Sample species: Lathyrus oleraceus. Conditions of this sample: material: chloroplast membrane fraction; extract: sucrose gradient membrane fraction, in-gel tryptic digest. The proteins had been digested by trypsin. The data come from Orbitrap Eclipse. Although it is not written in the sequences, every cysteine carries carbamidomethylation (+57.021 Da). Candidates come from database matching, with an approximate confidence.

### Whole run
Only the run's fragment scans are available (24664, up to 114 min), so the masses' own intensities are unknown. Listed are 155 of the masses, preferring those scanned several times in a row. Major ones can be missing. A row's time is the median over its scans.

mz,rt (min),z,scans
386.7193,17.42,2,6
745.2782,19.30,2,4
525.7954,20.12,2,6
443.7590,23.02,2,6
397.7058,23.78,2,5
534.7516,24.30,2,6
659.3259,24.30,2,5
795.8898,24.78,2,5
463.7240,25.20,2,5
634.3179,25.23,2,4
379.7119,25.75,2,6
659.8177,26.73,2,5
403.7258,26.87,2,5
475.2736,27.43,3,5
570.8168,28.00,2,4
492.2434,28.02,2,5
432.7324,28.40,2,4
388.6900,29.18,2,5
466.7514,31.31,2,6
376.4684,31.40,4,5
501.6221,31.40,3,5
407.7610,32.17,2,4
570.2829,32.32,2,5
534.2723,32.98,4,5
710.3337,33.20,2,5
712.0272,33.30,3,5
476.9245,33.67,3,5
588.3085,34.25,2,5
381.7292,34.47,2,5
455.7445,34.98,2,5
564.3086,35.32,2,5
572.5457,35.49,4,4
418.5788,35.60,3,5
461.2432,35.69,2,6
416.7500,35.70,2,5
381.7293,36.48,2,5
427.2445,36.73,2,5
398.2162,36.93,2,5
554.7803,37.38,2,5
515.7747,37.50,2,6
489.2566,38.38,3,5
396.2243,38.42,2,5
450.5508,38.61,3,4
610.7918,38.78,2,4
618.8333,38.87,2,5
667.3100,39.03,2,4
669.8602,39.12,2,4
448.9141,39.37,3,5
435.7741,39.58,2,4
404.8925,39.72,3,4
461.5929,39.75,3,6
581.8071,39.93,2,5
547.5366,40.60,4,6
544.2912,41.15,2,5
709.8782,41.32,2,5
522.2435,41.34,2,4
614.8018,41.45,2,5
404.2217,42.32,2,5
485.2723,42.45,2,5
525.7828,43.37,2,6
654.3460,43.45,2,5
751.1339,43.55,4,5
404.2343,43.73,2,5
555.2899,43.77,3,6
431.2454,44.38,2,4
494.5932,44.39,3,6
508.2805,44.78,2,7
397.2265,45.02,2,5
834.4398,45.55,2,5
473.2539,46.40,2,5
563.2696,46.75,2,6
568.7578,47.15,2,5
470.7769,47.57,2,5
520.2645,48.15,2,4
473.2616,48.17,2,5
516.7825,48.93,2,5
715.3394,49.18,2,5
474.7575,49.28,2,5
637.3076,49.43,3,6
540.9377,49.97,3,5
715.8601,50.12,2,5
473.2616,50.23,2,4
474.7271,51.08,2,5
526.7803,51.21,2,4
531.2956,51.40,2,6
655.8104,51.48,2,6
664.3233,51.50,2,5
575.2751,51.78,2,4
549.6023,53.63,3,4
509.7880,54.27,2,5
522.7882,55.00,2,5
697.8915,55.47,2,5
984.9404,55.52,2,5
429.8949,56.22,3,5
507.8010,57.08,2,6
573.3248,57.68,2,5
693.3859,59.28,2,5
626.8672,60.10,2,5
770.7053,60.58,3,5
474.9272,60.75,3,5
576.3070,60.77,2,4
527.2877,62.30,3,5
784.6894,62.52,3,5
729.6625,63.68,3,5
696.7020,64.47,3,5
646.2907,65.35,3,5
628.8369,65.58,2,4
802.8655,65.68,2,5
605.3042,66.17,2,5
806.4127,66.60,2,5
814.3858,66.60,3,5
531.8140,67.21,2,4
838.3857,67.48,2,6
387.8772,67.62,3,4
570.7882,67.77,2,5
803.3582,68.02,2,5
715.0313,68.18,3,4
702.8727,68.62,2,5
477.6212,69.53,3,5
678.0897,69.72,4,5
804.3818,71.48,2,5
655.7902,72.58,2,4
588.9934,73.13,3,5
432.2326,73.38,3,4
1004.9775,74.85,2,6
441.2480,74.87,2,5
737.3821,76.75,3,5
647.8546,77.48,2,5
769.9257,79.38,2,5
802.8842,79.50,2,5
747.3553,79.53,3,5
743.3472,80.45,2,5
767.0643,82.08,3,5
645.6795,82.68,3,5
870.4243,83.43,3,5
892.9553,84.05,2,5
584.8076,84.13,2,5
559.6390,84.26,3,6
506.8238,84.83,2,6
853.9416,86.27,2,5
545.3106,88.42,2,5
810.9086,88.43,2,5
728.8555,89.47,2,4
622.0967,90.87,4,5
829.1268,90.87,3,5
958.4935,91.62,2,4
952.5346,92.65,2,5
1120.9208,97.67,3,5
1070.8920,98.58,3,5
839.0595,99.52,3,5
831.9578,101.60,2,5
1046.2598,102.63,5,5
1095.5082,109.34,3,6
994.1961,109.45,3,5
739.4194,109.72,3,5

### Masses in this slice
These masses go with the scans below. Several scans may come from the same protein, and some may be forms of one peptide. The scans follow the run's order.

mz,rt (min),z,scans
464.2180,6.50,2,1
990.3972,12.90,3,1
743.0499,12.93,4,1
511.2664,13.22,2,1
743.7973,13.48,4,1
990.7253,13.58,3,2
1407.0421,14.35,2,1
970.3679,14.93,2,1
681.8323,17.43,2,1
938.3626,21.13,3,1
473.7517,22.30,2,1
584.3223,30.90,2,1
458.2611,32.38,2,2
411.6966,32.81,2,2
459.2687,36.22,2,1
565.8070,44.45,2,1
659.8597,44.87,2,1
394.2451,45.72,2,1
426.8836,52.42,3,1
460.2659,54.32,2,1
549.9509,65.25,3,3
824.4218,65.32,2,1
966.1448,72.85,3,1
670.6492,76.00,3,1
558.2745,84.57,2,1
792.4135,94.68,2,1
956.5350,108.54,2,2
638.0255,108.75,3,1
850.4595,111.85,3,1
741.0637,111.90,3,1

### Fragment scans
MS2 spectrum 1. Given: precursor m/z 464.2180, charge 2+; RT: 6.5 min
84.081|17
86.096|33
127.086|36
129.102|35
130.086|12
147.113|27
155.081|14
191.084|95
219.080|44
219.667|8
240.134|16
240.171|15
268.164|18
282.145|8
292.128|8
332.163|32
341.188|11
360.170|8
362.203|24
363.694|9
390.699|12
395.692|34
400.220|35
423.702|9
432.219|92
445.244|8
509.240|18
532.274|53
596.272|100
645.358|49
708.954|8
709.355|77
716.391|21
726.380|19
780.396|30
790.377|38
Marked peaks: 147.113 -> y_1, 362.203 -> y_3, 509.240 -> y_4, 596.272 -> y_5, 709.355 -> y_6, 780.396 -> y_7, 390.699 -> y_7(2+), 219.080 -> b_2, 332.163 -> b_3, 129.102 -> y_1-18, 130.086 -> y_1-17, 532.274 -> y_5-64, 645.358 -> y_6-64, 716.391 -> y_7-64, 155.081 -> b_2-64, 268.164 -> b_3-64, 191.084 -> a_2, 432.219 -> precursor-64(2+), 84.081 -> Imm-K-17, 86.096 -> Imm-L/I
Peptide matches:
1) M(+15.99)ALSM(+15.99)SQK (prob. 0.99)

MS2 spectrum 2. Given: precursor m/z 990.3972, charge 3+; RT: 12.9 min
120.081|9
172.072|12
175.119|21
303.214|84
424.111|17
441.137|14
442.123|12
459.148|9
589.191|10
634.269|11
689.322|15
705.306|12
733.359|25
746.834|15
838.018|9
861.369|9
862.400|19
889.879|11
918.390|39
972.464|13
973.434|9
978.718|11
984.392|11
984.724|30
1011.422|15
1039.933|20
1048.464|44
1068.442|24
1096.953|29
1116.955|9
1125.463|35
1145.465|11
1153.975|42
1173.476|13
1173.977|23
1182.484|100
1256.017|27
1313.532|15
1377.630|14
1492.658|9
Marked peaks: 175.119 -> y_1, 303.214 -> y_2, 733.359 -> y_7, 862.400 -> y_8, 1048.464 -> y_10, 1377.630 -> y_13, 689.322 -> y_13(2+), 1492.658 -> y_14, 746.834 -> y_14(2+), 861.369 -> y_17(2+), 889.879 -> y_18(2+), 918.390 -> y_19(2+), 1011.422 -> y_21(2+), 1039.933 -> y_22(2+), 1068.442 -> y_23(2+), 1096.953 -> y_24(2+), 1125.463 -> y_25(2+), 1153.975 -> y_26(2+), 1182.484 -> y_27(2+), 1256.017 -> y_28(2+), 1313.532 -> y_29(2+), 172.072 -> b_2, 459.148 -> b_5, 973.434 -> y_9-18, 1116.955 -> y_25-17(2+), 1145.465 -> y_26-17(2+), 1173.476 -> y_27-18(2+), 1173.977 -> y_27-17(2+), 441.137 -> b_5-18, 442.123 -> b_5-17, 589.191 -> b_6-17, 984.392 -> precursor-18(3+), 984.724 -> precursor-17(3+), 120.081 -> Imm-F
Peptide matches:
1) GNGDDFGGGGGGGEGGGGDDSNKGEEGSNGDKR (prob. 0.99)

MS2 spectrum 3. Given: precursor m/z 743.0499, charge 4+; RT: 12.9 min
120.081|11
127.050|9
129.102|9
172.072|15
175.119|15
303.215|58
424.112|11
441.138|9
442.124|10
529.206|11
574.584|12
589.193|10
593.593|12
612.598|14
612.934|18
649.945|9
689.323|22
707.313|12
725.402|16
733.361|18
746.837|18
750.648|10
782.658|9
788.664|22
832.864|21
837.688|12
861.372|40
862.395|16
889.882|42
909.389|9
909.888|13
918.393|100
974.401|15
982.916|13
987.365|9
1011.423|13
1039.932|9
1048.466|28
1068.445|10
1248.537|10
The same neutral mass as scan 2, at another charge and at about the same time. Recurring here: that scan's y_13(2+), y_14(2+), y_17(2+), y_18(2+), y_19(2+), y_21(2+), y_22(2+) and y_23(2+).
Marked peaks: 175.119 -> y_1, 303.215 -> y_2, 733.361 -> y_7, 1048.466 -> y_10, 689.323 -> y_13(2+), 746.837 -> y_14(2+), 832.864 -> y_16(2+), 861.372 -> y_17(2+), 574.584 -> y_17(3+), 889.882 -> y_18(2+), 593.593 -> y_18(3+), 918.393 -> y_19(2+), 612.598 -> y_19(3+), 982.916 -> y_20(2+), 1011.423 -> y_21(2+), 1039.932 -> y_22(2+), 1068.445 -> y_23(2+), 750.648 -> y_25(3+), 788.664 -> y_27(3+), 837.688 -> y_28(3+), 172.072 -> b_2, 909.389 -> y_19-18(2+), 909.888 -> y_19-17(2+), 441.138 -> b_5-18, 442.124 -> b_5-17, 589.193 -> b_6-17, 987.365 -> b_13-18, 120.081 -> Imm-F, 612.934 -> y_19(3+)+i
Peptide matches:
1) GNGDDFGGGGGGGEGGGGDDSNKGEEGSNGDKR (prob. 0.99)

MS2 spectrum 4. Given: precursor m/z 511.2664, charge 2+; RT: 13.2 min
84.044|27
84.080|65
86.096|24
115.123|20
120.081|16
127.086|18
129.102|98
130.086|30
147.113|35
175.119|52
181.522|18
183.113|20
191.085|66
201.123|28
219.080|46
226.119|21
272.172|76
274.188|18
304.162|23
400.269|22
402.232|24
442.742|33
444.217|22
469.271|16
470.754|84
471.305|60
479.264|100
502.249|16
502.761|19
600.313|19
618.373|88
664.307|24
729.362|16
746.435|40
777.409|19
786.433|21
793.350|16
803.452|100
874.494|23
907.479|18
Marked peaks: 175.119 -> y_1, 272.172 -> y_2, 400.269 -> y_3, 471.305 -> y_4, 618.373 -> y_5, 746.435 -> y_6, 803.452 -> y_7, 402.232 -> y_7(2+), 874.494 -> y_8, 219.080 -> b_2, 786.433 -> y_7-17, 191.085 -> a_2, 502.761 -> precursor-17(2+), 84.044 -> Imm-Q-17, 84.080 -> Imm-K-17, 120.081 -> Imm-F
Peptide matches:
1) M(+15.99)AGQFAKPR (prob. 0.99)

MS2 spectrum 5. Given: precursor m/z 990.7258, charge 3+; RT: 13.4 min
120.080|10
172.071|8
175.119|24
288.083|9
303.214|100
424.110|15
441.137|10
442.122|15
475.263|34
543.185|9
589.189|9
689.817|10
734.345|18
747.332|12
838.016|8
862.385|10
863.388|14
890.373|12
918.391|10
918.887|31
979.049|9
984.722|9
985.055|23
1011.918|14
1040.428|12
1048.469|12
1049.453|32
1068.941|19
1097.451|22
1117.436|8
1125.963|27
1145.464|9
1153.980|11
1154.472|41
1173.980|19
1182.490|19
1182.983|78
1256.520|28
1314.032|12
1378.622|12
Relative to scan 3, this peptide measures about 0.99 Da heavier. Shared peaks include scan 3's b_2, y_1 and y_2. Moved by the same mass, divided by the ion's charge: that scan's y_7 to 734.345, y_10 to 1049.453, y_13(2+) to 689.817, y_14(2+) to 747.332, y_18(2+) to 890.373.
Marked peaks: 175.119 -> y_1, 303.214 -> y_2, 475.263 -> y_4, 734.345 -> y_7, 863.388 -> y_8, 1049.453 -> y_10, 1378.622 -> y_13, 689.817 -> y_13(2+), 747.332 -> y_14(2+), 890.373 -> y_18(2+), 918.887 -> y_19(2+), 1011.918 -> y_21(2+), 1040.428 -> y_22(2+), 1068.941 -> y_23(2+), 1097.451 -> y_24(2+), 1125.963 -> y_25(2+), 1154.472 -> y_26(2+), 1182.983 -> y_27(2+), 1256.520 -> y_28(2+), 1314.032 -> y_29(2+), 172.071 -> b_2, 1145.464 -> y_26-18(2+), 1173.980 -> y_27-18(2+), 441.137 -> b_5-18, 442.122 -> b_5-17, 589.189 -> b_6-17, 984.722 -> precursor-18(3+), 985.055 -> precursor-17(3+), 288.083 -> GDD internal, 120.080 -> Imm-F
Peptide matches:
1) GNGDDFGGGGGGGEGGGGDDSNKGEEGSN(+0.98)GDKR (prob. 0.98)

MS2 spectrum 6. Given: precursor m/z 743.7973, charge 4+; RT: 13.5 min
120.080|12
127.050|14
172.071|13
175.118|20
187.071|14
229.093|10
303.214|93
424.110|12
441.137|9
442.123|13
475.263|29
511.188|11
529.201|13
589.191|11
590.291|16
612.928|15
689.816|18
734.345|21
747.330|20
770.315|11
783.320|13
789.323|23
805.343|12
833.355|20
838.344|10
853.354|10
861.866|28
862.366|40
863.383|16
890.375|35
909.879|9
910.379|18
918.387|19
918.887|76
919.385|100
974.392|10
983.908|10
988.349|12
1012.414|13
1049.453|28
Marked peaks: 175.118 -> y_1, 303.214 -> y_2, 475.263 -> y_4, 590.291 -> y_5, 734.345 -> y_7, 863.383 -> y_8, 1049.453 -> y_10, 689.816 -> y_13(2+), 747.330 -> y_14(2+), 833.355 -> y_16(2+), 861.866 -> y_17(2+), 890.375 -> y_18(2+), 918.887 -> y_19(2+), 612.928 -> y_19(3+), 172.071 -> b_2, 229.093 -> b_3, 853.354 -> y_17-17(2+), 909.879 -> y_19-18(2+), 910.379 -> y_19-17(2+), 974.392 -> y_20-18(2+), 441.137 -> b_5-18, 442.123 -> b_5-17, 589.191 -> b_6-17, 988.349 -> b_13-17, 187.071 -> GE internal, 120.080 -> Imm-F, 862.366 -> y_17(2+)+i, 919.385 -> y_19(2+)+i
Peptide matches:
1) GNGDDFGGGGGGGEGGGGDDSNKGEEGSN(+0.98)GDKR as its M+2 isotope (prob. 0.90)

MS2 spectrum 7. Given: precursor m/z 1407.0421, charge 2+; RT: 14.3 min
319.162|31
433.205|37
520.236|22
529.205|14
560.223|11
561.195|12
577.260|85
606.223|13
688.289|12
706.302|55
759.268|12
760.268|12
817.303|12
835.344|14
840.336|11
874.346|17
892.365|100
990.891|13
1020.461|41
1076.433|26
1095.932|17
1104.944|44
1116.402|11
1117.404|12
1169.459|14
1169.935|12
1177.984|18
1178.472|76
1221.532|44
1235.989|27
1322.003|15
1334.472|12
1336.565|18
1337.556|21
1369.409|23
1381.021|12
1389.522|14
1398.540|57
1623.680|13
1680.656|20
Against scan 2, this peptide measures about 156.10 Da lighter. Moved by the same mass: that scan's y_7 to 577.260 (y_6 here), y_8 to 706.302 (y_7 here), y_10 to 892.365 (y_9 here), y_13 to 1221.532 (y_12 here), y_14 to 1336.565 (y_13 here).
Marked peaks: 319.162 -> y_3, 433.205 -> y_4, 520.236 -> y_5, 577.260 -> y_6, 706.302 -> y_7, 835.344 -> y_8, 892.365 -> y_9, 1020.461 -> y_10, 1221.532 -> y_12, 1336.565 -> y_13, 840.336 -> y_18(2+), 1177.984 -> y_27(2+), 606.223 -> b_6, 688.289 -> y_7-18, 874.346 -> y_9-18, 1095.932 -> y_26-17(2+), 1169.459 -> y_27-17(2+), 759.268 -> b_9-18, 1116.402 -> b_14-18, 1398.540 -> precursor-17(2+), 1117.404 -> b_14-18+i
Peptide matches:
1) GNGDDFGGGGGGGEGGGGDDSNKGEEGSNGDK (prob. 0.90)

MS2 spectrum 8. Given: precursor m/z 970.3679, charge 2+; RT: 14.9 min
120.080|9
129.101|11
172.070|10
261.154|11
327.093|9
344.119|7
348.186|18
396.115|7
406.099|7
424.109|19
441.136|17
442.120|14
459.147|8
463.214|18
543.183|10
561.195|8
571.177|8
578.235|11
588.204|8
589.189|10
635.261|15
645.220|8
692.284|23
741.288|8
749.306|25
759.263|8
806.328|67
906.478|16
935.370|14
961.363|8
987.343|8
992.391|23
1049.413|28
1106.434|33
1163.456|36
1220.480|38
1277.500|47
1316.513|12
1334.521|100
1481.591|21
Against scan 2, the neutral mass is about 1029.45 Da lighter. Shared peaks include that scan's b_2 and b_5. Shifted by that mass: scan 2's y_13 to 348.186 (y_3 here), y_14 to 463.214 (y_4 here).
Marked peaks: 261.154 -> y_2, 348.186 -> y_3, 463.214 -> y_4, 635.261 -> y_6, 692.284 -> y_7, 749.306 -> y_8, 806.328 -> y_9, 935.370 -> y_10, 992.391 -> y_11, 1049.413 -> y_12, 1106.434 -> y_13, 1163.456 -> y_14, 1220.480 -> y_15, 1277.500 -> y_16, 1334.521 -> y_17, 1481.591 -> y_18, 172.070 -> b_2, 344.119 -> b_4, 459.147 -> b_5, 129.101 -> y_1-18, 1316.513 -> y_17-18, 327.093 -> b_4-17, 441.136 -> b_5-18, 442.120 -> b_5-17, 588.204 -> b_6-18, 589.189 -> b_6-17, 645.220 -> b_7-18, 759.263 -> b_9-18, 961.363 -> precursor-18(2+), 120.080 -> Imm-F
Peptide matches:
1) GNGDDFGGGGGGGEGGGGDDSNK (prob. 0.99)

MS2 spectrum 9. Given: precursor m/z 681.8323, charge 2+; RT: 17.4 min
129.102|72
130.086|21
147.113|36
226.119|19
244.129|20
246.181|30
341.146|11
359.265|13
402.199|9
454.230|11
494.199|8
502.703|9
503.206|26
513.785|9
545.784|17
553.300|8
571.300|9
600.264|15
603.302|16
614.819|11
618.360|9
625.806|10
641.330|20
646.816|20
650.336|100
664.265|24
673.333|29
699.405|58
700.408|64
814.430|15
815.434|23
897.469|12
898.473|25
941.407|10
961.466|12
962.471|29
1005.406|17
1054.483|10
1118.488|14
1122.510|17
Marked peaks: 147.113 -> y_1, 246.181 -> y_2, 359.265 -> y_3, 699.405 -> y_6, 814.430 -> y_7, 961.466 -> y_8, 402.199 -> b_4, 664.265 -> b_6, 502.703 -> b_9(2+), 129.102 -> y_1-18, 130.086 -> y_1-17, 897.469 -> y_8-64, 600.264 -> b_11-17(2+), 341.146 -> PNE internal, 454.230 -> PNEL internal, 553.300 -> PNELV internal
Peptide matches:
1) ASDKM(+15.99)DPNELVK (prob. 0.99)

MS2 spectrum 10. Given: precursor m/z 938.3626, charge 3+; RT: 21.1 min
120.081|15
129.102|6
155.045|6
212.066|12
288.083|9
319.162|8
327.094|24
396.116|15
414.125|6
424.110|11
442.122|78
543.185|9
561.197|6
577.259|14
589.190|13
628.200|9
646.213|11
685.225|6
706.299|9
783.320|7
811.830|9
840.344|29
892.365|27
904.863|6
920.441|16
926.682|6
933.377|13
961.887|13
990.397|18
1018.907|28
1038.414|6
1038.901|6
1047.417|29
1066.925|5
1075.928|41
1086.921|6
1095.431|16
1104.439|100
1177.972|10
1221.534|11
Same neutral mass as scan 7, in a different charge state, but 7 min later. Shared peaks include scan 7's y_3, y_6, y_7, y_9, y_12, y_18(2+) and y_27(2+).
Marked peaks: 319.162 -> y_3, 577.259 -> y_6, 706.299 -> y_7, 892.365 -> y_9, 1221.534 -> y_12, 783.320 -> y_16(2+), 811.830 -> y_17(2+), 840.344 -> y_18(2+), 904.863 -> y_19(2+), 933.377 -> y_20(2+), 961.887 -> y_21(2+), 990.397 -> y_22(2+), 1018.907 -> y_23(2+), 1047.417 -> y_24(2+), 1075.928 -> y_25(2+), 1104.439 -> y_26(2+), 1177.972 -> y_27(2+), 129.102 -> y_1-18, 1038.414 -> y_24-18(2+), 1038.901 -> y_24-17(2+), 1066.925 -> y_25-18(2+), 1095.431 -> y_26-18(2+), 155.045 -> b_2-17, 212.066 -> b_3-17, 327.094 -> b_4-17, 442.122 -> b_5-17, 589.190 -> b_6-17, 646.213 -> b_7-17, 288.083 -> GDD internal, 120.081 -> Imm-F
Peptide matches:
1) GNGDDFGGGGGGGEGGGGDDSNKGEEGSNGDK (prob. 0.99)

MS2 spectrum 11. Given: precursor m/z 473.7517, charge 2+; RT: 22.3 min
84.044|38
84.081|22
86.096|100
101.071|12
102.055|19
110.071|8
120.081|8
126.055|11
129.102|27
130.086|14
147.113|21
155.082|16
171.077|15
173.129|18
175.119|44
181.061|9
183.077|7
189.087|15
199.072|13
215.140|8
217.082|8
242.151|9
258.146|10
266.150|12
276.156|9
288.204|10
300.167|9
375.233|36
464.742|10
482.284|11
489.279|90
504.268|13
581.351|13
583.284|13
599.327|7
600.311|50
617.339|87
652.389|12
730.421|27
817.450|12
Marked peaks: 175.119 -> y_1, 288.204 -> y_2, 375.233 -> y_3, 489.279 -> y_4, 617.339 -> y_5, 730.421 -> y_6, 817.450 -> y_7, 217.082 -> b_2, 599.327 -> y_5-18, 600.311 -> y_5-17, 300.167 -> y_5-18(2+), 199.072 -> b_2-18, 102.055 -> a_1, 189.087 -> a_2, 464.742 -> precursor-18(2+), 242.151 -> LQ internal, 84.044 -> Imm-E-18, 86.096 -> Imm-L/I, 101.071 -> Imm-Q
Peptide matches:
1) ESLQNSLR (prob. 0.99)

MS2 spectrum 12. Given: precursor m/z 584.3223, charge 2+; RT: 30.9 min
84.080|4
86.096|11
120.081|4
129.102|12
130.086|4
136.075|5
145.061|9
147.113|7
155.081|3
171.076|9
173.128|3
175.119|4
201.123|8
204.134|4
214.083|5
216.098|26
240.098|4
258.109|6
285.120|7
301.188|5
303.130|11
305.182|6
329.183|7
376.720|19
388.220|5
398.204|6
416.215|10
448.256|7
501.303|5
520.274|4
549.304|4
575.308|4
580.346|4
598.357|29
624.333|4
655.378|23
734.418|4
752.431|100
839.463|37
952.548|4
Marked peaks: 147.113 -> y_1, 204.134 -> y_2, 305.182 -> y_3, 501.303 -> y_5, 598.357 -> y_6, 655.378 -> y_7, 752.431 -> y_8, 376.720 -> y_8(2+), 839.463 -> y_9, 952.548 -> y_10, 145.061 -> b_2, 216.098 -> b_3, 329.183 -> b_4, 416.215 -> b_5, 129.102 -> y_1-18, 130.086 -> y_1-17, 580.346 -> y_6-18, 734.418 -> y_8-18, 398.204 -> b_5-18, 301.188 -> a_4, 388.220 -> a_5, 155.081 -> PG internal, 173.128 -> LS-28 internal, 201.123 -> LS internal, 448.256 -> PGPPV internal, 549.304 -> PGPPVT internal, 84.080 -> Imm-K-17, 86.096 -> Imm-L/I
Peptide matches:
1) SGALSPGPPVTGK (prob. 0.99)

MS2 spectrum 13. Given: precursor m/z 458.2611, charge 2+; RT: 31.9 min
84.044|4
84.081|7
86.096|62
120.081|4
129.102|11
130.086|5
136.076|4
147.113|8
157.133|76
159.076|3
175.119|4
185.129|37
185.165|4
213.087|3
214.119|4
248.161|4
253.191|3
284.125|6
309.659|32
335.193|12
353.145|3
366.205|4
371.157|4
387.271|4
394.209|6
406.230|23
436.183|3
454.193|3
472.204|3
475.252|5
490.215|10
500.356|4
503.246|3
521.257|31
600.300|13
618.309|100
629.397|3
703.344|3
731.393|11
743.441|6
Marked peaks: 147.113 -> y_1, 618.309 -> y_6, 309.659 -> y_6(2+), 731.393 -> y_7, 185.129 -> b_2, 129.102 -> y_1-18, 130.086 -> y_1-17, 600.300 -> y_6-18, 157.133 -> a_2, 84.044 -> Imm-E-18, 84.081 -> Imm-K-17, 86.096 -> Imm-L/I
Peptide matches:
1) ALIEGDAVK (prob. 0.25)
2) ALLDENIK (prob. 0.20)
The evidence is split between these peptides.
Likely co-fragmented peptide: ATNELVIR, charge 2, m/z 458.27; its peaks: 175.119 -> y_1, 387.271 -> y_3, 500.356 -> y_4, 629.397 -> y_5, 743.441 -> y_6

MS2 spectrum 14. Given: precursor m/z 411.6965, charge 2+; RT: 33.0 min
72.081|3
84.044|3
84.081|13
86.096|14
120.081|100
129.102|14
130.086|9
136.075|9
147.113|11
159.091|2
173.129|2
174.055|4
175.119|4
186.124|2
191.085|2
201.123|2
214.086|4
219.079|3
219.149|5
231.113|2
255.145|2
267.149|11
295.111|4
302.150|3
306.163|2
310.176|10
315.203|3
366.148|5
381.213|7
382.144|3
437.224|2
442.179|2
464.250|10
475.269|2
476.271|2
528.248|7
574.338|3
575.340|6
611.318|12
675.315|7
Marked peaks: no assignments
Peptide matches: no confident match

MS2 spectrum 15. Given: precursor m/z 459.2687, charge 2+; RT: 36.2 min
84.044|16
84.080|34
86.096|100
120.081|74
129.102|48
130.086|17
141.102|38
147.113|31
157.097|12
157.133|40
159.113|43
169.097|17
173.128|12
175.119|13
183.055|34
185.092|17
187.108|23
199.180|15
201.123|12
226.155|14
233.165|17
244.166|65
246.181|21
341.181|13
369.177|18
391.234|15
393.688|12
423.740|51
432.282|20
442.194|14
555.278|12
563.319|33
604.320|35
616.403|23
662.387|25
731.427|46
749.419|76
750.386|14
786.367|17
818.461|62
Marked peaks: 147.113 -> y_1, 246.181 -> y_2, 432.282 -> y_4, 616.403 -> y_6, 731.427 -> y_7, 818.461 -> y_8, 187.108 -> b_2, 129.102 -> y_1-18, 130.086 -> y_1-17, 169.097 -> b_2-18, 555.278 -> b_6-18, 159.113 -> a_2, 84.080 -> Imm-K-17, 86.096 -> Imm-L/I
Peptide matches:
1) VSDALSVVK (prob. 0.99)
Likely co-fragmented peptide: APSVATFPK, charge 2, m/z 459.26; its peaks: 244.166 -> y_2, 391.234 -> y_3, 563.319 -> y_5, 662.387 -> y_6, 749.419 -> y_7

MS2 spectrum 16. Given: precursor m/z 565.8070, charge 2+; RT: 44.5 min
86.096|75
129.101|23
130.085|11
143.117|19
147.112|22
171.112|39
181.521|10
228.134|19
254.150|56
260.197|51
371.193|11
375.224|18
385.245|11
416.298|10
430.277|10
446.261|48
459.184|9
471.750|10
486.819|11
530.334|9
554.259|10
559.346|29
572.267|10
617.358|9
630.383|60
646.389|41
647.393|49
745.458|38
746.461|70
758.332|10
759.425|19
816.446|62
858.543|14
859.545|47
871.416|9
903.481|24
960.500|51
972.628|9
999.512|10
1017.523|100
Marked peaks: 147.112 -> y_1, 260.197 -> y_2, 375.224 -> y_3, 446.261 -> y_4, 559.346 -> y_5, 630.383 -> y_6, 759.425 -> y_7, 816.446 -> y_8, 903.481 -> y_9, 960.500 -> y_10, 1017.523 -> y_11, 171.112 -> b_2, 228.134 -> b_3, 572.267 -> b_7, 871.416 -> b_10, 129.101 -> y_1-18, 130.085 -> y_1-17, 471.750 -> y_10-18(2+), 999.512 -> y_11-18, 554.259 -> b_7-18, 143.117 -> a_2, 371.193 -> GEAI internal, 86.096 -> Imm-L/I
Peptide matches:
1) LGGSGEAIADLK (prob. 0.99)
Likely co-fragmented peptide: ASLLVTELRK, charge 2, m/z 565.35; its peaks: 385.245 -> b_4, 416.298 -> y_3, 646.389 -> y_5, 745.458 -> y_6, 858.543 -> y_7

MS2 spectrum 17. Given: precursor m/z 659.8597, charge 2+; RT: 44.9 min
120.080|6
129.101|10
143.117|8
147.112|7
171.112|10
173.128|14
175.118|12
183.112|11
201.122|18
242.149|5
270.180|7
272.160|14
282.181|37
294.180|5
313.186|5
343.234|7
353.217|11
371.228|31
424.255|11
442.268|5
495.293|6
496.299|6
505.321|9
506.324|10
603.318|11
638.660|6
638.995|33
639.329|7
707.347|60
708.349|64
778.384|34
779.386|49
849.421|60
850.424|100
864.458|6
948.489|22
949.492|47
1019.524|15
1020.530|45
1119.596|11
Marked peaks: 175.118 -> y_1, 707.347 -> y_6, 778.384 -> y_7, 849.421 -> y_8, 948.489 -> y_9, 1019.524 -> y_10, 201.122 -> b_2, 371.228 -> b_4, 183.112 -> b_2-18, 282.181 -> b_3-18, 353.217 -> b_4-18, 173.128 -> a_2, 343.234 -> a_4, 242.149 -> AVA internal, 270.180 -> VAV internal, 272.160 -> TVA internal, 313.186 -> AVAA internal
Peptide matches:
1) VTVAVAAPSNAYR (prob. 0.99)

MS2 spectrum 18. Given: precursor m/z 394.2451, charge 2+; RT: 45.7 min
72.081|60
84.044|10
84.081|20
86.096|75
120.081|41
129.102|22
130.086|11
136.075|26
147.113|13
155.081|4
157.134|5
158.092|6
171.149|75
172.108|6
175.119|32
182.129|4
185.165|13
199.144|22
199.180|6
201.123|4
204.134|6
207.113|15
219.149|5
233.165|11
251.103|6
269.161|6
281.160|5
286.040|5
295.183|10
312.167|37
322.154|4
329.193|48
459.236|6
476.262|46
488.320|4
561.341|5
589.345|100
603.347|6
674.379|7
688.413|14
Marked peaks: 175.119 -> y_1, 329.193 -> y_3, 476.262 -> y_4, 589.345 -> y_5, 688.413 -> y_6, 199.144 -> b_2, 158.092 -> y_1-17, 312.167 -> y_3-17, 459.236 -> y_4-17, 171.149 -> a_2, 155.081 -> PG internal, 72.081 -> Imm-V, 86.096 -> Imm-L/I, 120.081 -> Imm-F
Peptide matches:
1) VVIFPGR (prob. 0.99)

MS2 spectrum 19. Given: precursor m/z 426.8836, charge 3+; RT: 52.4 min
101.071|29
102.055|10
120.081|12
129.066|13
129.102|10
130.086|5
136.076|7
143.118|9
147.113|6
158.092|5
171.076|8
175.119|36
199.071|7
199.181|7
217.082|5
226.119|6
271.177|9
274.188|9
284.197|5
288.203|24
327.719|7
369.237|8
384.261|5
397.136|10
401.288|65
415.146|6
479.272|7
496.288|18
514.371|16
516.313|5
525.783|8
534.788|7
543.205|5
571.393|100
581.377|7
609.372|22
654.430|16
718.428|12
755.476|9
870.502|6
Marked peaks: 175.119 -> y_1, 288.203 -> y_2, 401.288 -> y_3, 514.371 -> y_4, 571.393 -> y_5, 718.428 -> y_6, 129.066 -> b_2, 158.092 -> y_1-17, 271.177 -> y_2-17, 384.261 -> y_3-17, 654.430 -> y_6-64, 755.476 -> y_7-64, 870.502 -> y_8-64, 543.205 -> b_6-18, 101.071 -> a_2, 199.071 -> ES-18 internal, 217.082 -> ES internal, 284.197 -> GLL internal, 102.055 -> Imm-E
Peptide matches:
1) GAESDTM(+15.99)GLLLR (prob. 0.99)

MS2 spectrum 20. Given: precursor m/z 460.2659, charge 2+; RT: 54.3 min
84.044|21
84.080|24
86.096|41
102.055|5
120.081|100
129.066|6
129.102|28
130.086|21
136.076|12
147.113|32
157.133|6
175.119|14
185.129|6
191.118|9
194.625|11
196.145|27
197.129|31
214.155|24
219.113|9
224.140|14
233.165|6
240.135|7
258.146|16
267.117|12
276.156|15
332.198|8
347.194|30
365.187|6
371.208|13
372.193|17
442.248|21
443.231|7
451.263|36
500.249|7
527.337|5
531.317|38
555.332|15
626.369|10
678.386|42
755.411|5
Marked peaks: 147.113 -> y_1, 276.156 -> y_2, 347.194 -> y_3, 531.317 -> y_5, 678.386 -> y_6, 129.102 -> y_1-18, 130.086 -> y_1-17, 258.146 -> y_2-18, 224.140 -> b_2-18, 371.208 -> b_3-18, 372.193 -> b_3-17, 442.248 -> b_4-18, 443.231 -> b_4-17, 555.332 -> b_5-18, 626.369 -> b_6-18, 755.411 -> b_7-18, 214.155 -> a_2, 451.263 -> precursor-18(2+), 157.133 -> AL-28 internal, 185.129 -> AL internal, 191.118 -> FA-28 internal, 219.113 -> FA internal, 332.198 -> LFA internal, 84.044 -> Imm-E-18, 84.080 -> Imm-K-17, 86.096 -> Imm-L/I, 102.055 -> Imm-E, 120.081 -> Imm-F
Peptide matches:
1) QLFALAEK (prob. 0.99)

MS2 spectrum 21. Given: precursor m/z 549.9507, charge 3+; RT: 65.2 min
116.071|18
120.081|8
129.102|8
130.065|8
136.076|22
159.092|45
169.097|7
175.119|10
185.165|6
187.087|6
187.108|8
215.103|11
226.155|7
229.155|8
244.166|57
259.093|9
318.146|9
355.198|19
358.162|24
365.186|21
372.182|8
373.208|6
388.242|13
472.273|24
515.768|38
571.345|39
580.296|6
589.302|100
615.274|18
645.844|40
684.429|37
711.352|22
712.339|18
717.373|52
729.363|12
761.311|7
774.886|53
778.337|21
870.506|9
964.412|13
Marked peaks: 244.166 -> y_2, 373.208 -> y_3, 187.108 -> y_3(2+), 472.273 -> y_4, 571.345 -> y_5, 684.429 -> y_6, 870.506 -> y_7, 615.274 -> b_5, 778.337 -> b_6, 964.412 -> b_7, 129.102 -> y_1-18, 226.155 -> y_2-18, 355.198 -> y_3-18, 761.311 -> b_6-17, 136.076 -> Imm-Y, 159.092 -> Imm-W
Peptide matches:
1) NKEQDYWLVVEPK (prob. 0.99)

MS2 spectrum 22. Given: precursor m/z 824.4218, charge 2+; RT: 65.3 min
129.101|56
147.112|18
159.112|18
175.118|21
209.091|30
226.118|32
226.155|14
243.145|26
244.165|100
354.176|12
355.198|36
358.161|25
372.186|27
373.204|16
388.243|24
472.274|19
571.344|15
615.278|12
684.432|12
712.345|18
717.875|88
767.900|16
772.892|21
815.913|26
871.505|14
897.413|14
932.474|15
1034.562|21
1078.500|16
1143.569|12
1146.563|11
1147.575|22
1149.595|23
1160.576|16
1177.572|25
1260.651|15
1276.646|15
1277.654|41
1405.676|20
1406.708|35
The same neutral mass as scan 21, at another charge and at about the same time. Shared peaks include that scan's b_5, y_2, y_3, y_4, y_5 and y_6.
Marked peaks: 147.112 -> y_1, 244.165 -> y_2, 373.204 -> y_3, 472.274 -> y_4, 571.344 -> y_5, 684.432 -> y_6, 1276.646 -> y_10, 1405.676 -> y_11, 243.145 -> b_2, 372.186 -> b_3, 615.278 -> b_5, 129.101 -> y_1-18, 226.155 -> y_2-18, 355.198 -> y_3-18, 226.118 -> b_2-17, 354.176 -> b_3-18, 815.913 -> precursor-17(2+)
Peptide matches:
1) NKEQDYWLVVEPK (prob. 0.99)

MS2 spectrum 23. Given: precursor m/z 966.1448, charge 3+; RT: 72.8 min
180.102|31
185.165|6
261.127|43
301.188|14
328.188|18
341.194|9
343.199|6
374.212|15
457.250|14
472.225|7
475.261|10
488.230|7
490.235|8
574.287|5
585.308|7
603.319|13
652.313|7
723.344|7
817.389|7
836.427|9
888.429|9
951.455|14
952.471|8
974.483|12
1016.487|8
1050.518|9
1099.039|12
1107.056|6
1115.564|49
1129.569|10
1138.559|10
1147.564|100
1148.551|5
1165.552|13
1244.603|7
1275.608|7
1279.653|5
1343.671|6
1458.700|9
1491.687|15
Marked peaks: 341.194 -> y_3, 488.230 -> y_4, 817.389 -> y_7, 888.429 -> y_8, 1016.487 -> y_9, 1129.569 -> y_10, 1244.603 -> y_11, 1343.671 -> y_12, 1458.700 -> y_13, 1050.518 -> y_21(2+), 1099.039 -> y_22(2+), 1147.564 -> y_23(2+), 261.127 -> b_2, 374.212 -> b_3, 475.261 -> b_4, 603.319 -> b_5, 1115.564 -> y_23-64(2+), 1138.559 -> y_23-18(2+), 457.250 -> b_4-18, 585.308 -> b_5-18, 328.188 -> IDV internal, 343.199 -> ITQ internal, 490.235 -> M(+15.99)ITQ internal
Peptide matches:
1) IM(+15.99)ITQPPGGASGQAIDVDIQATEVM(+15.99)HGK (prob. 0.99)

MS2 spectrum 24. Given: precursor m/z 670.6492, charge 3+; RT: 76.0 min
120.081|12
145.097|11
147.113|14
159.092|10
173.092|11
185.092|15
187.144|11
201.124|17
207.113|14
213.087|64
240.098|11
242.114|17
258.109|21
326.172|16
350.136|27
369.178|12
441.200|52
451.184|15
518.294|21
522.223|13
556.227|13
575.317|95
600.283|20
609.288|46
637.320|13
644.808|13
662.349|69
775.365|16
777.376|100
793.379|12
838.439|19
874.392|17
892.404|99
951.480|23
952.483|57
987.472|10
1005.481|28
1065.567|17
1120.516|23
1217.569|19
Marked peaks: no assignments
Peptide matches: unassigned

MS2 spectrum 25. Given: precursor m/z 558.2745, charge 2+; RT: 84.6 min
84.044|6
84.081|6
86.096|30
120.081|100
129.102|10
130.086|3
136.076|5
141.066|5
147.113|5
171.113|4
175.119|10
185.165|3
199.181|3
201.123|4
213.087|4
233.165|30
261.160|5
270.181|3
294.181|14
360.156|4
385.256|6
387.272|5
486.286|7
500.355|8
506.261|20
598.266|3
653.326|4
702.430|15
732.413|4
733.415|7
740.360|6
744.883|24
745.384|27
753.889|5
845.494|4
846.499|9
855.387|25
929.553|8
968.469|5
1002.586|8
Marked peaks: 147.113 -> y_1, 294.181 -> y_2, 506.261 -> y_4, 653.326 -> y_5, 740.360 -> y_6, 855.387 -> y_7, 968.469 -> y_8, 261.160 -> b_2, 129.102 -> y_1-18, 130.086 -> y_1-17, 233.165 -> a_2, 213.087 -> PD internal, 360.156 -> FPD internal, 84.081 -> Imm-K-17, 86.096 -> Imm-L/I, 120.081 -> Imm-F
Peptide matches:
1) FLDSFPDFK (prob. 0.99)

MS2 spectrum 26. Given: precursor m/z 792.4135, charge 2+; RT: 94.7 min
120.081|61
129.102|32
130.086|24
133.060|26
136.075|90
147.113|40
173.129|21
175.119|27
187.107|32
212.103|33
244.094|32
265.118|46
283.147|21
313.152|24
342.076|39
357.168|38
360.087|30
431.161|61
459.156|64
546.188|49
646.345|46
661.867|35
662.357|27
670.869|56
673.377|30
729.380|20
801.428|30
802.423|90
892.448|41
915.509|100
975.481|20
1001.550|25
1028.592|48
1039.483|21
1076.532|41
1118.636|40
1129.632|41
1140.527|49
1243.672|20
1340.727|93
Marked peaks: 175.119 -> y_1, 673.377 -> y_5, 802.423 -> y_6, 915.509 -> y_7, 1028.592 -> y_8, 1129.632 -> y_9, 1243.672 -> y_10, 1340.727 -> y_11, 670.869 -> y_11(2+), 244.094 -> b_2, 661.867 -> y_11-18(2+), 662.357 -> y_11-17(2+), 313.152 -> a_3
Peptide matches:
1) DQPNTLLEQWIAR (prob. 0.99)

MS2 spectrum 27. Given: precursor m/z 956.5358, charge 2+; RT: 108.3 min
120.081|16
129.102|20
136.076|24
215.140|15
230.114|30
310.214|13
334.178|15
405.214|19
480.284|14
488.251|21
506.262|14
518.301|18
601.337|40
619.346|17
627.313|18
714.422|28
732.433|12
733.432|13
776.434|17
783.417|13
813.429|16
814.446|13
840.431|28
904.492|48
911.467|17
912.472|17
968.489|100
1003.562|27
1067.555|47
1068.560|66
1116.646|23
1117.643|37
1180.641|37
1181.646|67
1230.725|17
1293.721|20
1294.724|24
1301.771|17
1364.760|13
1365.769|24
Marked peaks: 480.284 -> y_4, 627.313 -> y_5, 783.417 -> y_7, 840.431 -> y_8, 911.467 -> y_9, 968.489 -> y_10, 1067.555 -> y_11, 1180.641 -> y_12, 1293.721 -> y_13, 1364.760 -> y_14, 215.140 -> b_2, 619.346 -> b_6, 732.433 -> b_7, 129.102 -> y_1-18, 776.434 -> y_8-64, 904.492 -> y_10-64, 1003.562 -> y_11-64, 1116.646 -> y_12-64, 310.214 -> b_3-18, 601.337 -> b_6-18, 714.422 -> b_7-18, 334.178 -> LGY internal, 405.214 -> LGYA internal, 136.076 -> Imm-Y, 912.472 -> y_9+i, 1294.724 -> y_13+i
Peptide matches:
1) LTLGYAILVGAGGVM(+15.99)GYLK (prob. 0.99)

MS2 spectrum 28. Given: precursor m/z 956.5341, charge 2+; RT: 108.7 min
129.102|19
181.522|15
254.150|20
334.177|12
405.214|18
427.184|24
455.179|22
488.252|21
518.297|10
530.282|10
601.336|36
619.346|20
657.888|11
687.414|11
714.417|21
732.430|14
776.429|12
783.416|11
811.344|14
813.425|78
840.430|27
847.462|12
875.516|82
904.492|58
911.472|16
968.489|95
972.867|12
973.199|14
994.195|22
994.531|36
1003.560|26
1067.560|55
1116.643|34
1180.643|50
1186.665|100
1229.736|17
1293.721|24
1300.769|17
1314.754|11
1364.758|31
Same precursor as scan 27 and at about the same time. The peaks in common include scan 27's y_7, y_8, y_9, y_10, y_11, y_12, y_13 and y_14.
Marked peaks: 783.416 -> y_7, 840.430 -> y_8, 911.472 -> y_9, 968.489 -> y_10, 1067.560 -> y_11, 1180.643 -> y_12, 1293.721 -> y_13, 1364.758 -> y_14, 619.346 -> b_6, 732.430 -> b_7, 129.102 -> y_1-18, 776.429 -> y_8-64, 904.492 -> y_10-64, 1003.560 -> y_11-64, 1116.643 -> y_12-64, 1229.736 -> y_13-64, 1300.769 -> y_14-64, 601.336 -> b_6-18, 714.417 -> b_7-18, 334.177 -> LGY internal, 405.214 -> LGYA internal
Peptide matches:
1) LTLGYAILVGAGGVM(+15.99)GYLK (prob. 0.99)

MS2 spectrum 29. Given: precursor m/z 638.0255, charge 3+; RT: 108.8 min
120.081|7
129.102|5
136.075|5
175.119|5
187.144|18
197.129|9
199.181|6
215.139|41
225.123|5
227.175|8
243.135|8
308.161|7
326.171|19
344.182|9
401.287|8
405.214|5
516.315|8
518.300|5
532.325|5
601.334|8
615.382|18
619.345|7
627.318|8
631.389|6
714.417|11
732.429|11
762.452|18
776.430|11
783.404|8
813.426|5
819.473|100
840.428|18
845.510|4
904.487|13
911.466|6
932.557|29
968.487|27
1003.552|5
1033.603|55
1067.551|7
The same neutral mass as scan 28, in a different charge state and at about the same time. Shared peaks include scan 28's b_6, b_7, y_7, y_8, y_9, y_10 and y_11.
Marked peaks: 627.318 -> y_5, 783.404 -> y_7, 840.428 -> y_8, 911.466 -> y_9, 968.487 -> y_10, 1067.551 -> y_11, 215.139 -> b_2, 619.345 -> b_6, 732.429 -> b_7, 845.510 -> b_8, 129.102 -> y_1-18, 776.430 -> y_8-64, 904.487 -> y_10-64, 1003.552 -> y_11-64, 197.129 -> b_2-18, 601.334 -> b_6-18, 714.417 -> b_7-18, 187.144 -> a_2, 405.214 -> LGYA internal, 136.075 -> Imm-Y
Peptide matches:
1) LTLGYAILVGAGGVM(+15.99)GYLK (prob. 0.99)

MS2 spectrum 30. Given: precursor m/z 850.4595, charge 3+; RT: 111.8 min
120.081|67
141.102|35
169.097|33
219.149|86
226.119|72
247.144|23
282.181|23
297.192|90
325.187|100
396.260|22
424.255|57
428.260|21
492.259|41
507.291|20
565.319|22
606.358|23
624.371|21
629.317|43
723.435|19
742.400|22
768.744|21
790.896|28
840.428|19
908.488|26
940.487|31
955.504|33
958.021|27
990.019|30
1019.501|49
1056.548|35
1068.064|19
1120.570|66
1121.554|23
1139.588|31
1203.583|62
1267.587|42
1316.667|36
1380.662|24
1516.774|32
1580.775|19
Marked peaks: 492.259 -> y_4, 629.317 -> y_5, 742.400 -> y_6, 1019.501 -> y_9, 1267.587 -> y_11, 1380.662 -> y_12, 1580.775 -> y_14, 790.896 -> y_14(2+), 840.428 -> y_15(2+), 940.487 -> y_17(2+), 990.019 -> y_18(2+), 1068.064 -> y_20(2+), 247.144 -> b_2, 428.260 -> y_4-64, 565.319 -> y_5-64, 955.504 -> y_9-64, 1056.548 -> y_10-64, 1203.583 -> y_11-64, 1316.667 -> y_12-64, 908.488 -> y_17-64(2+), 958.021 -> y_18-64(2+), 219.149 -> a_2, 141.102 -> PA-28 internal, 169.097 -> PA internal, 226.119 -> PAG internal, 325.187 -> PAGV internal, 424.255 -> PAGVV internal, 120.081 -> Imm-F
Peptide matches:
1) VFPAGVVSLVSLIM(+15.99)TGGYLHGIM(+15.99)R (prob. 0.99)

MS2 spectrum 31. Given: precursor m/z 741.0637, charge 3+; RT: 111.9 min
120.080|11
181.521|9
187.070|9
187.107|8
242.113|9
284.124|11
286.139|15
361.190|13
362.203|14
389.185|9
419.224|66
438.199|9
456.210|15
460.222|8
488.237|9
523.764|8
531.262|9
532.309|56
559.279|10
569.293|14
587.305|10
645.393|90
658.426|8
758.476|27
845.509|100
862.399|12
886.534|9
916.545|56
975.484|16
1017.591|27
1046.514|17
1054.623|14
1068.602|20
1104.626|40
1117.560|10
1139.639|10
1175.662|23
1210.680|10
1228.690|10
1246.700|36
Marked peaks: 362.203 -> y_4, 419.224 -> y_5, 532.309 -> y_6, 645.393 -> y_7, 758.476 -> y_8, 845.509 -> y_9, 916.545 -> y_10, 1017.591 -> y_11, 1104.626 -> y_12, 1175.662 -> y_13, 1246.700 -> y_14, 187.070 -> b_2, 286.139 -> b_3, 587.305 -> b_6, 862.399 -> b_9, 975.484 -> b_10, 1046.514 -> b_11, 1117.560 -> b_12, 1228.690 -> y_14-18, 456.210 -> b_5-18, 569.293 -> b_6-18, 187.107 -> VS internal, 389.185 -> IAM(+15.99)G internal
Peptide matches:
1) ADVSTIAM(+15.99)GIAASTASIILGGGTK (prob. 0.99)

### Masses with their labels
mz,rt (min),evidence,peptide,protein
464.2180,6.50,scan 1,M(+15.99)ALSM(+15.99)SQK,"Protein FATTY ACID EXPORT 2, chloroplastic (A0A9D5AQ56)"
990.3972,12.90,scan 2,GNGDDFGGGGGGGEGGGGDDSNKGEEGSNGDKR,"Protein FATTY ACID EXPORT 2, chloroplastic (A0A9D5AQ56)"
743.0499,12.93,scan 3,GNGDDFGGGGGGGEGGGGDDSNKGEEGSNGDKR,"Protein FATTY ACID EXPORT 2, chloroplastic (A0A9D5AQ56)"
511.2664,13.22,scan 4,M(+15.99)AGQFAKPR,Phospho-2-dehydro-3-deoxyheptonate aldolase (A0A9D5BRX0)
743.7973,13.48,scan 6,GNGDDFGGGGGGGEGGGGDDSNKGEEGSN(+0.98)GDKR as its M+2 isotope,"Protein FATTY ACID EXPORT 2, chloroplastic (A0A9D5AQ56)"
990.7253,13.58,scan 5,GNGDDFGGGGGGGEGGGGDDSNKGEEGSN(+0.98)GDKR,"Protein FATTY ACID EXPORT 2, chloroplastic (A0A9D5AQ56)"
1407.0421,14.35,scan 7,GNGDDFGGGGGGGEGGGGDDSNKGEEGSNGDK,"Protein FATTY ACID EXPORT 2, chloroplastic (A0A9D5AQ56)"
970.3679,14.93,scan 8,GNGDDFGGGGGGGEGGGGDDSNK,"Protein FATTY ACID EXPORT 2, chloroplastic (A0A9D5AQ56)"
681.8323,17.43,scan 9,ASDKM(+15.99)DPNELVK,Phospho-2-dehydro-3-deoxyheptonate aldolase (A0A9D5BRX0)
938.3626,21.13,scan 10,GNGDDFGGGGGGGEGGGGDDSNKGEEGSNGDK,"Protein FATTY ACID EXPORT 2, chloroplastic (A0A9D5AQ56)"
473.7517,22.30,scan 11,ESLQNSLR,Pentatricopeptide repeat-containing protein (A0A9D4VGT8)
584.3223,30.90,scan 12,SGALSPGPPVTGK,histidine--tRNA ligase (A0A9D4XR13)
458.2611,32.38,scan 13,ALIEGDAVK (only a guess),-
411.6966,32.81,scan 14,unassigned,-
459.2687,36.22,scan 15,VSDALSVVK,Pentatricopeptide repeat-containing protein (A0A9D4VGT8)
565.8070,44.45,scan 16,LGGSGEAIADLK,histidine--tRNA ligase (A0A9D4XR13)
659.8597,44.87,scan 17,VTVAVAAPSNAYR,Pentatricopeptide repeat-containing protein (A0A9D4VGT8)
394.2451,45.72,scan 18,VVIFPGR,Carboxymethylenebutenolidase homolog (A0A9D4YIN0)
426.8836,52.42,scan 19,GAESDTM(+15.99)GLLLR,ATP-dependent Clp protease proteolytic subunit (A0A9D4YKP0)
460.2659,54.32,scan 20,QLFALAEK,histidine--tRNA ligase (A0A9D4XR13)
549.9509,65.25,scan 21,NKEQDYWLVVEPK,Uncharacterized protein (A0A9D5AHZ8)
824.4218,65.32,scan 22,NKEQDYWLVVEPK,Uncharacterized protein (A0A9D5AHZ8)
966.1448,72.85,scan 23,IM(+15.99)ITQPPGGASGQAIDVDIQATEVM(+15.99)HGK,ATP-dependent Clp protease proteolytic subunit (A0A9D4YKP0)
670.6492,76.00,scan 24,unassigned,-
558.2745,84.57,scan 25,FLDSFPDFK,Uncharacterized protein (A0A9D5AHZ8)
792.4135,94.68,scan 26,DQPNTLLEQWIAR,Carboxymethylenebutenolidase homolog (A0A9D4YIN0)
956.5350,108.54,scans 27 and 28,LTLGYAILVGAGGVM(+15.99)GYLK,"Protein FATTY ACID EXPORT 2, chloroplastic (A0A9D5AQ56)"
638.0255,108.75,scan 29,LTLGYAILVGAGGVM(+15.99)GYLK,"Protein FATTY ACID EXPORT 2, chloroplastic (A0A9D5AQ56)"
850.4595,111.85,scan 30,VFPAGVVSLVSLIM(+15.99)TGGYLHGIM(+15.99)R,"Protein FATTY ACID EXPORT 2, chloroplastic (A0A9D5AQ56)"
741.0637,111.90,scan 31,ADVSTIAM(+15.99)GIAASTASIILGGGTK,ATP-dependent Clp protease proteolytic subunit (A0A9D4YKP0)

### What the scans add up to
- Scans 1, 2, 3, 5, 6, 7, 8, 10, 27, 28, 29 and 30: 6 peptides of Protein FATTY ACID EXPORT 2, chloroplastic (KIW84_040727, A0A9D5AQ56). These scans cover residues 82-114, 116-142 and 198-221 of its 225 residues.
- Scans 4 and 9: 2 peptides of Phospho-2-dehydro-3-deoxyheptonate aldolase (KIW84_015708, A0A9D5BRX0). These scans cover residues 155-163 and 337-348 of its 507 residues.
- Scans 11, 15 and 17: 3 peptides of Pentatricopeptide repeat-containing protein (KIW84_070720, A0A9D4VGT8). These scans cover residues 166-174, 295-307 and 477-484 of its 563 residues.
- Scans 12, 16 and 20: 3 peptides of histidine--tRNA ligase (KIW84_031595, A0A9D4XR13). These scans cover residues 88-100 and 335-354 of its 523 residues.
- Scans 18 and 26: 2 peptides of Carboxymethylenebutenolidase homolog (KIW84_010003, A0A9D4YIN0). These scans cover residues 173-185 and 291-297 of its 331 residues.
- Scans 19, 23 and 31: 3 peptides of ATP-dependent Clp protease proteolytic subunit (KIW84_024125, A0A9D4YKP0). These scans cover residues 84-95, 155-178 and 189-216 of its 297 residues.
- Scans 21, 22 and 25: 2 peptides of Uncharacterized protein (KIW84_054176, A0A9D5AHZ8). These scans cover residues 121-142 of its 225 residues.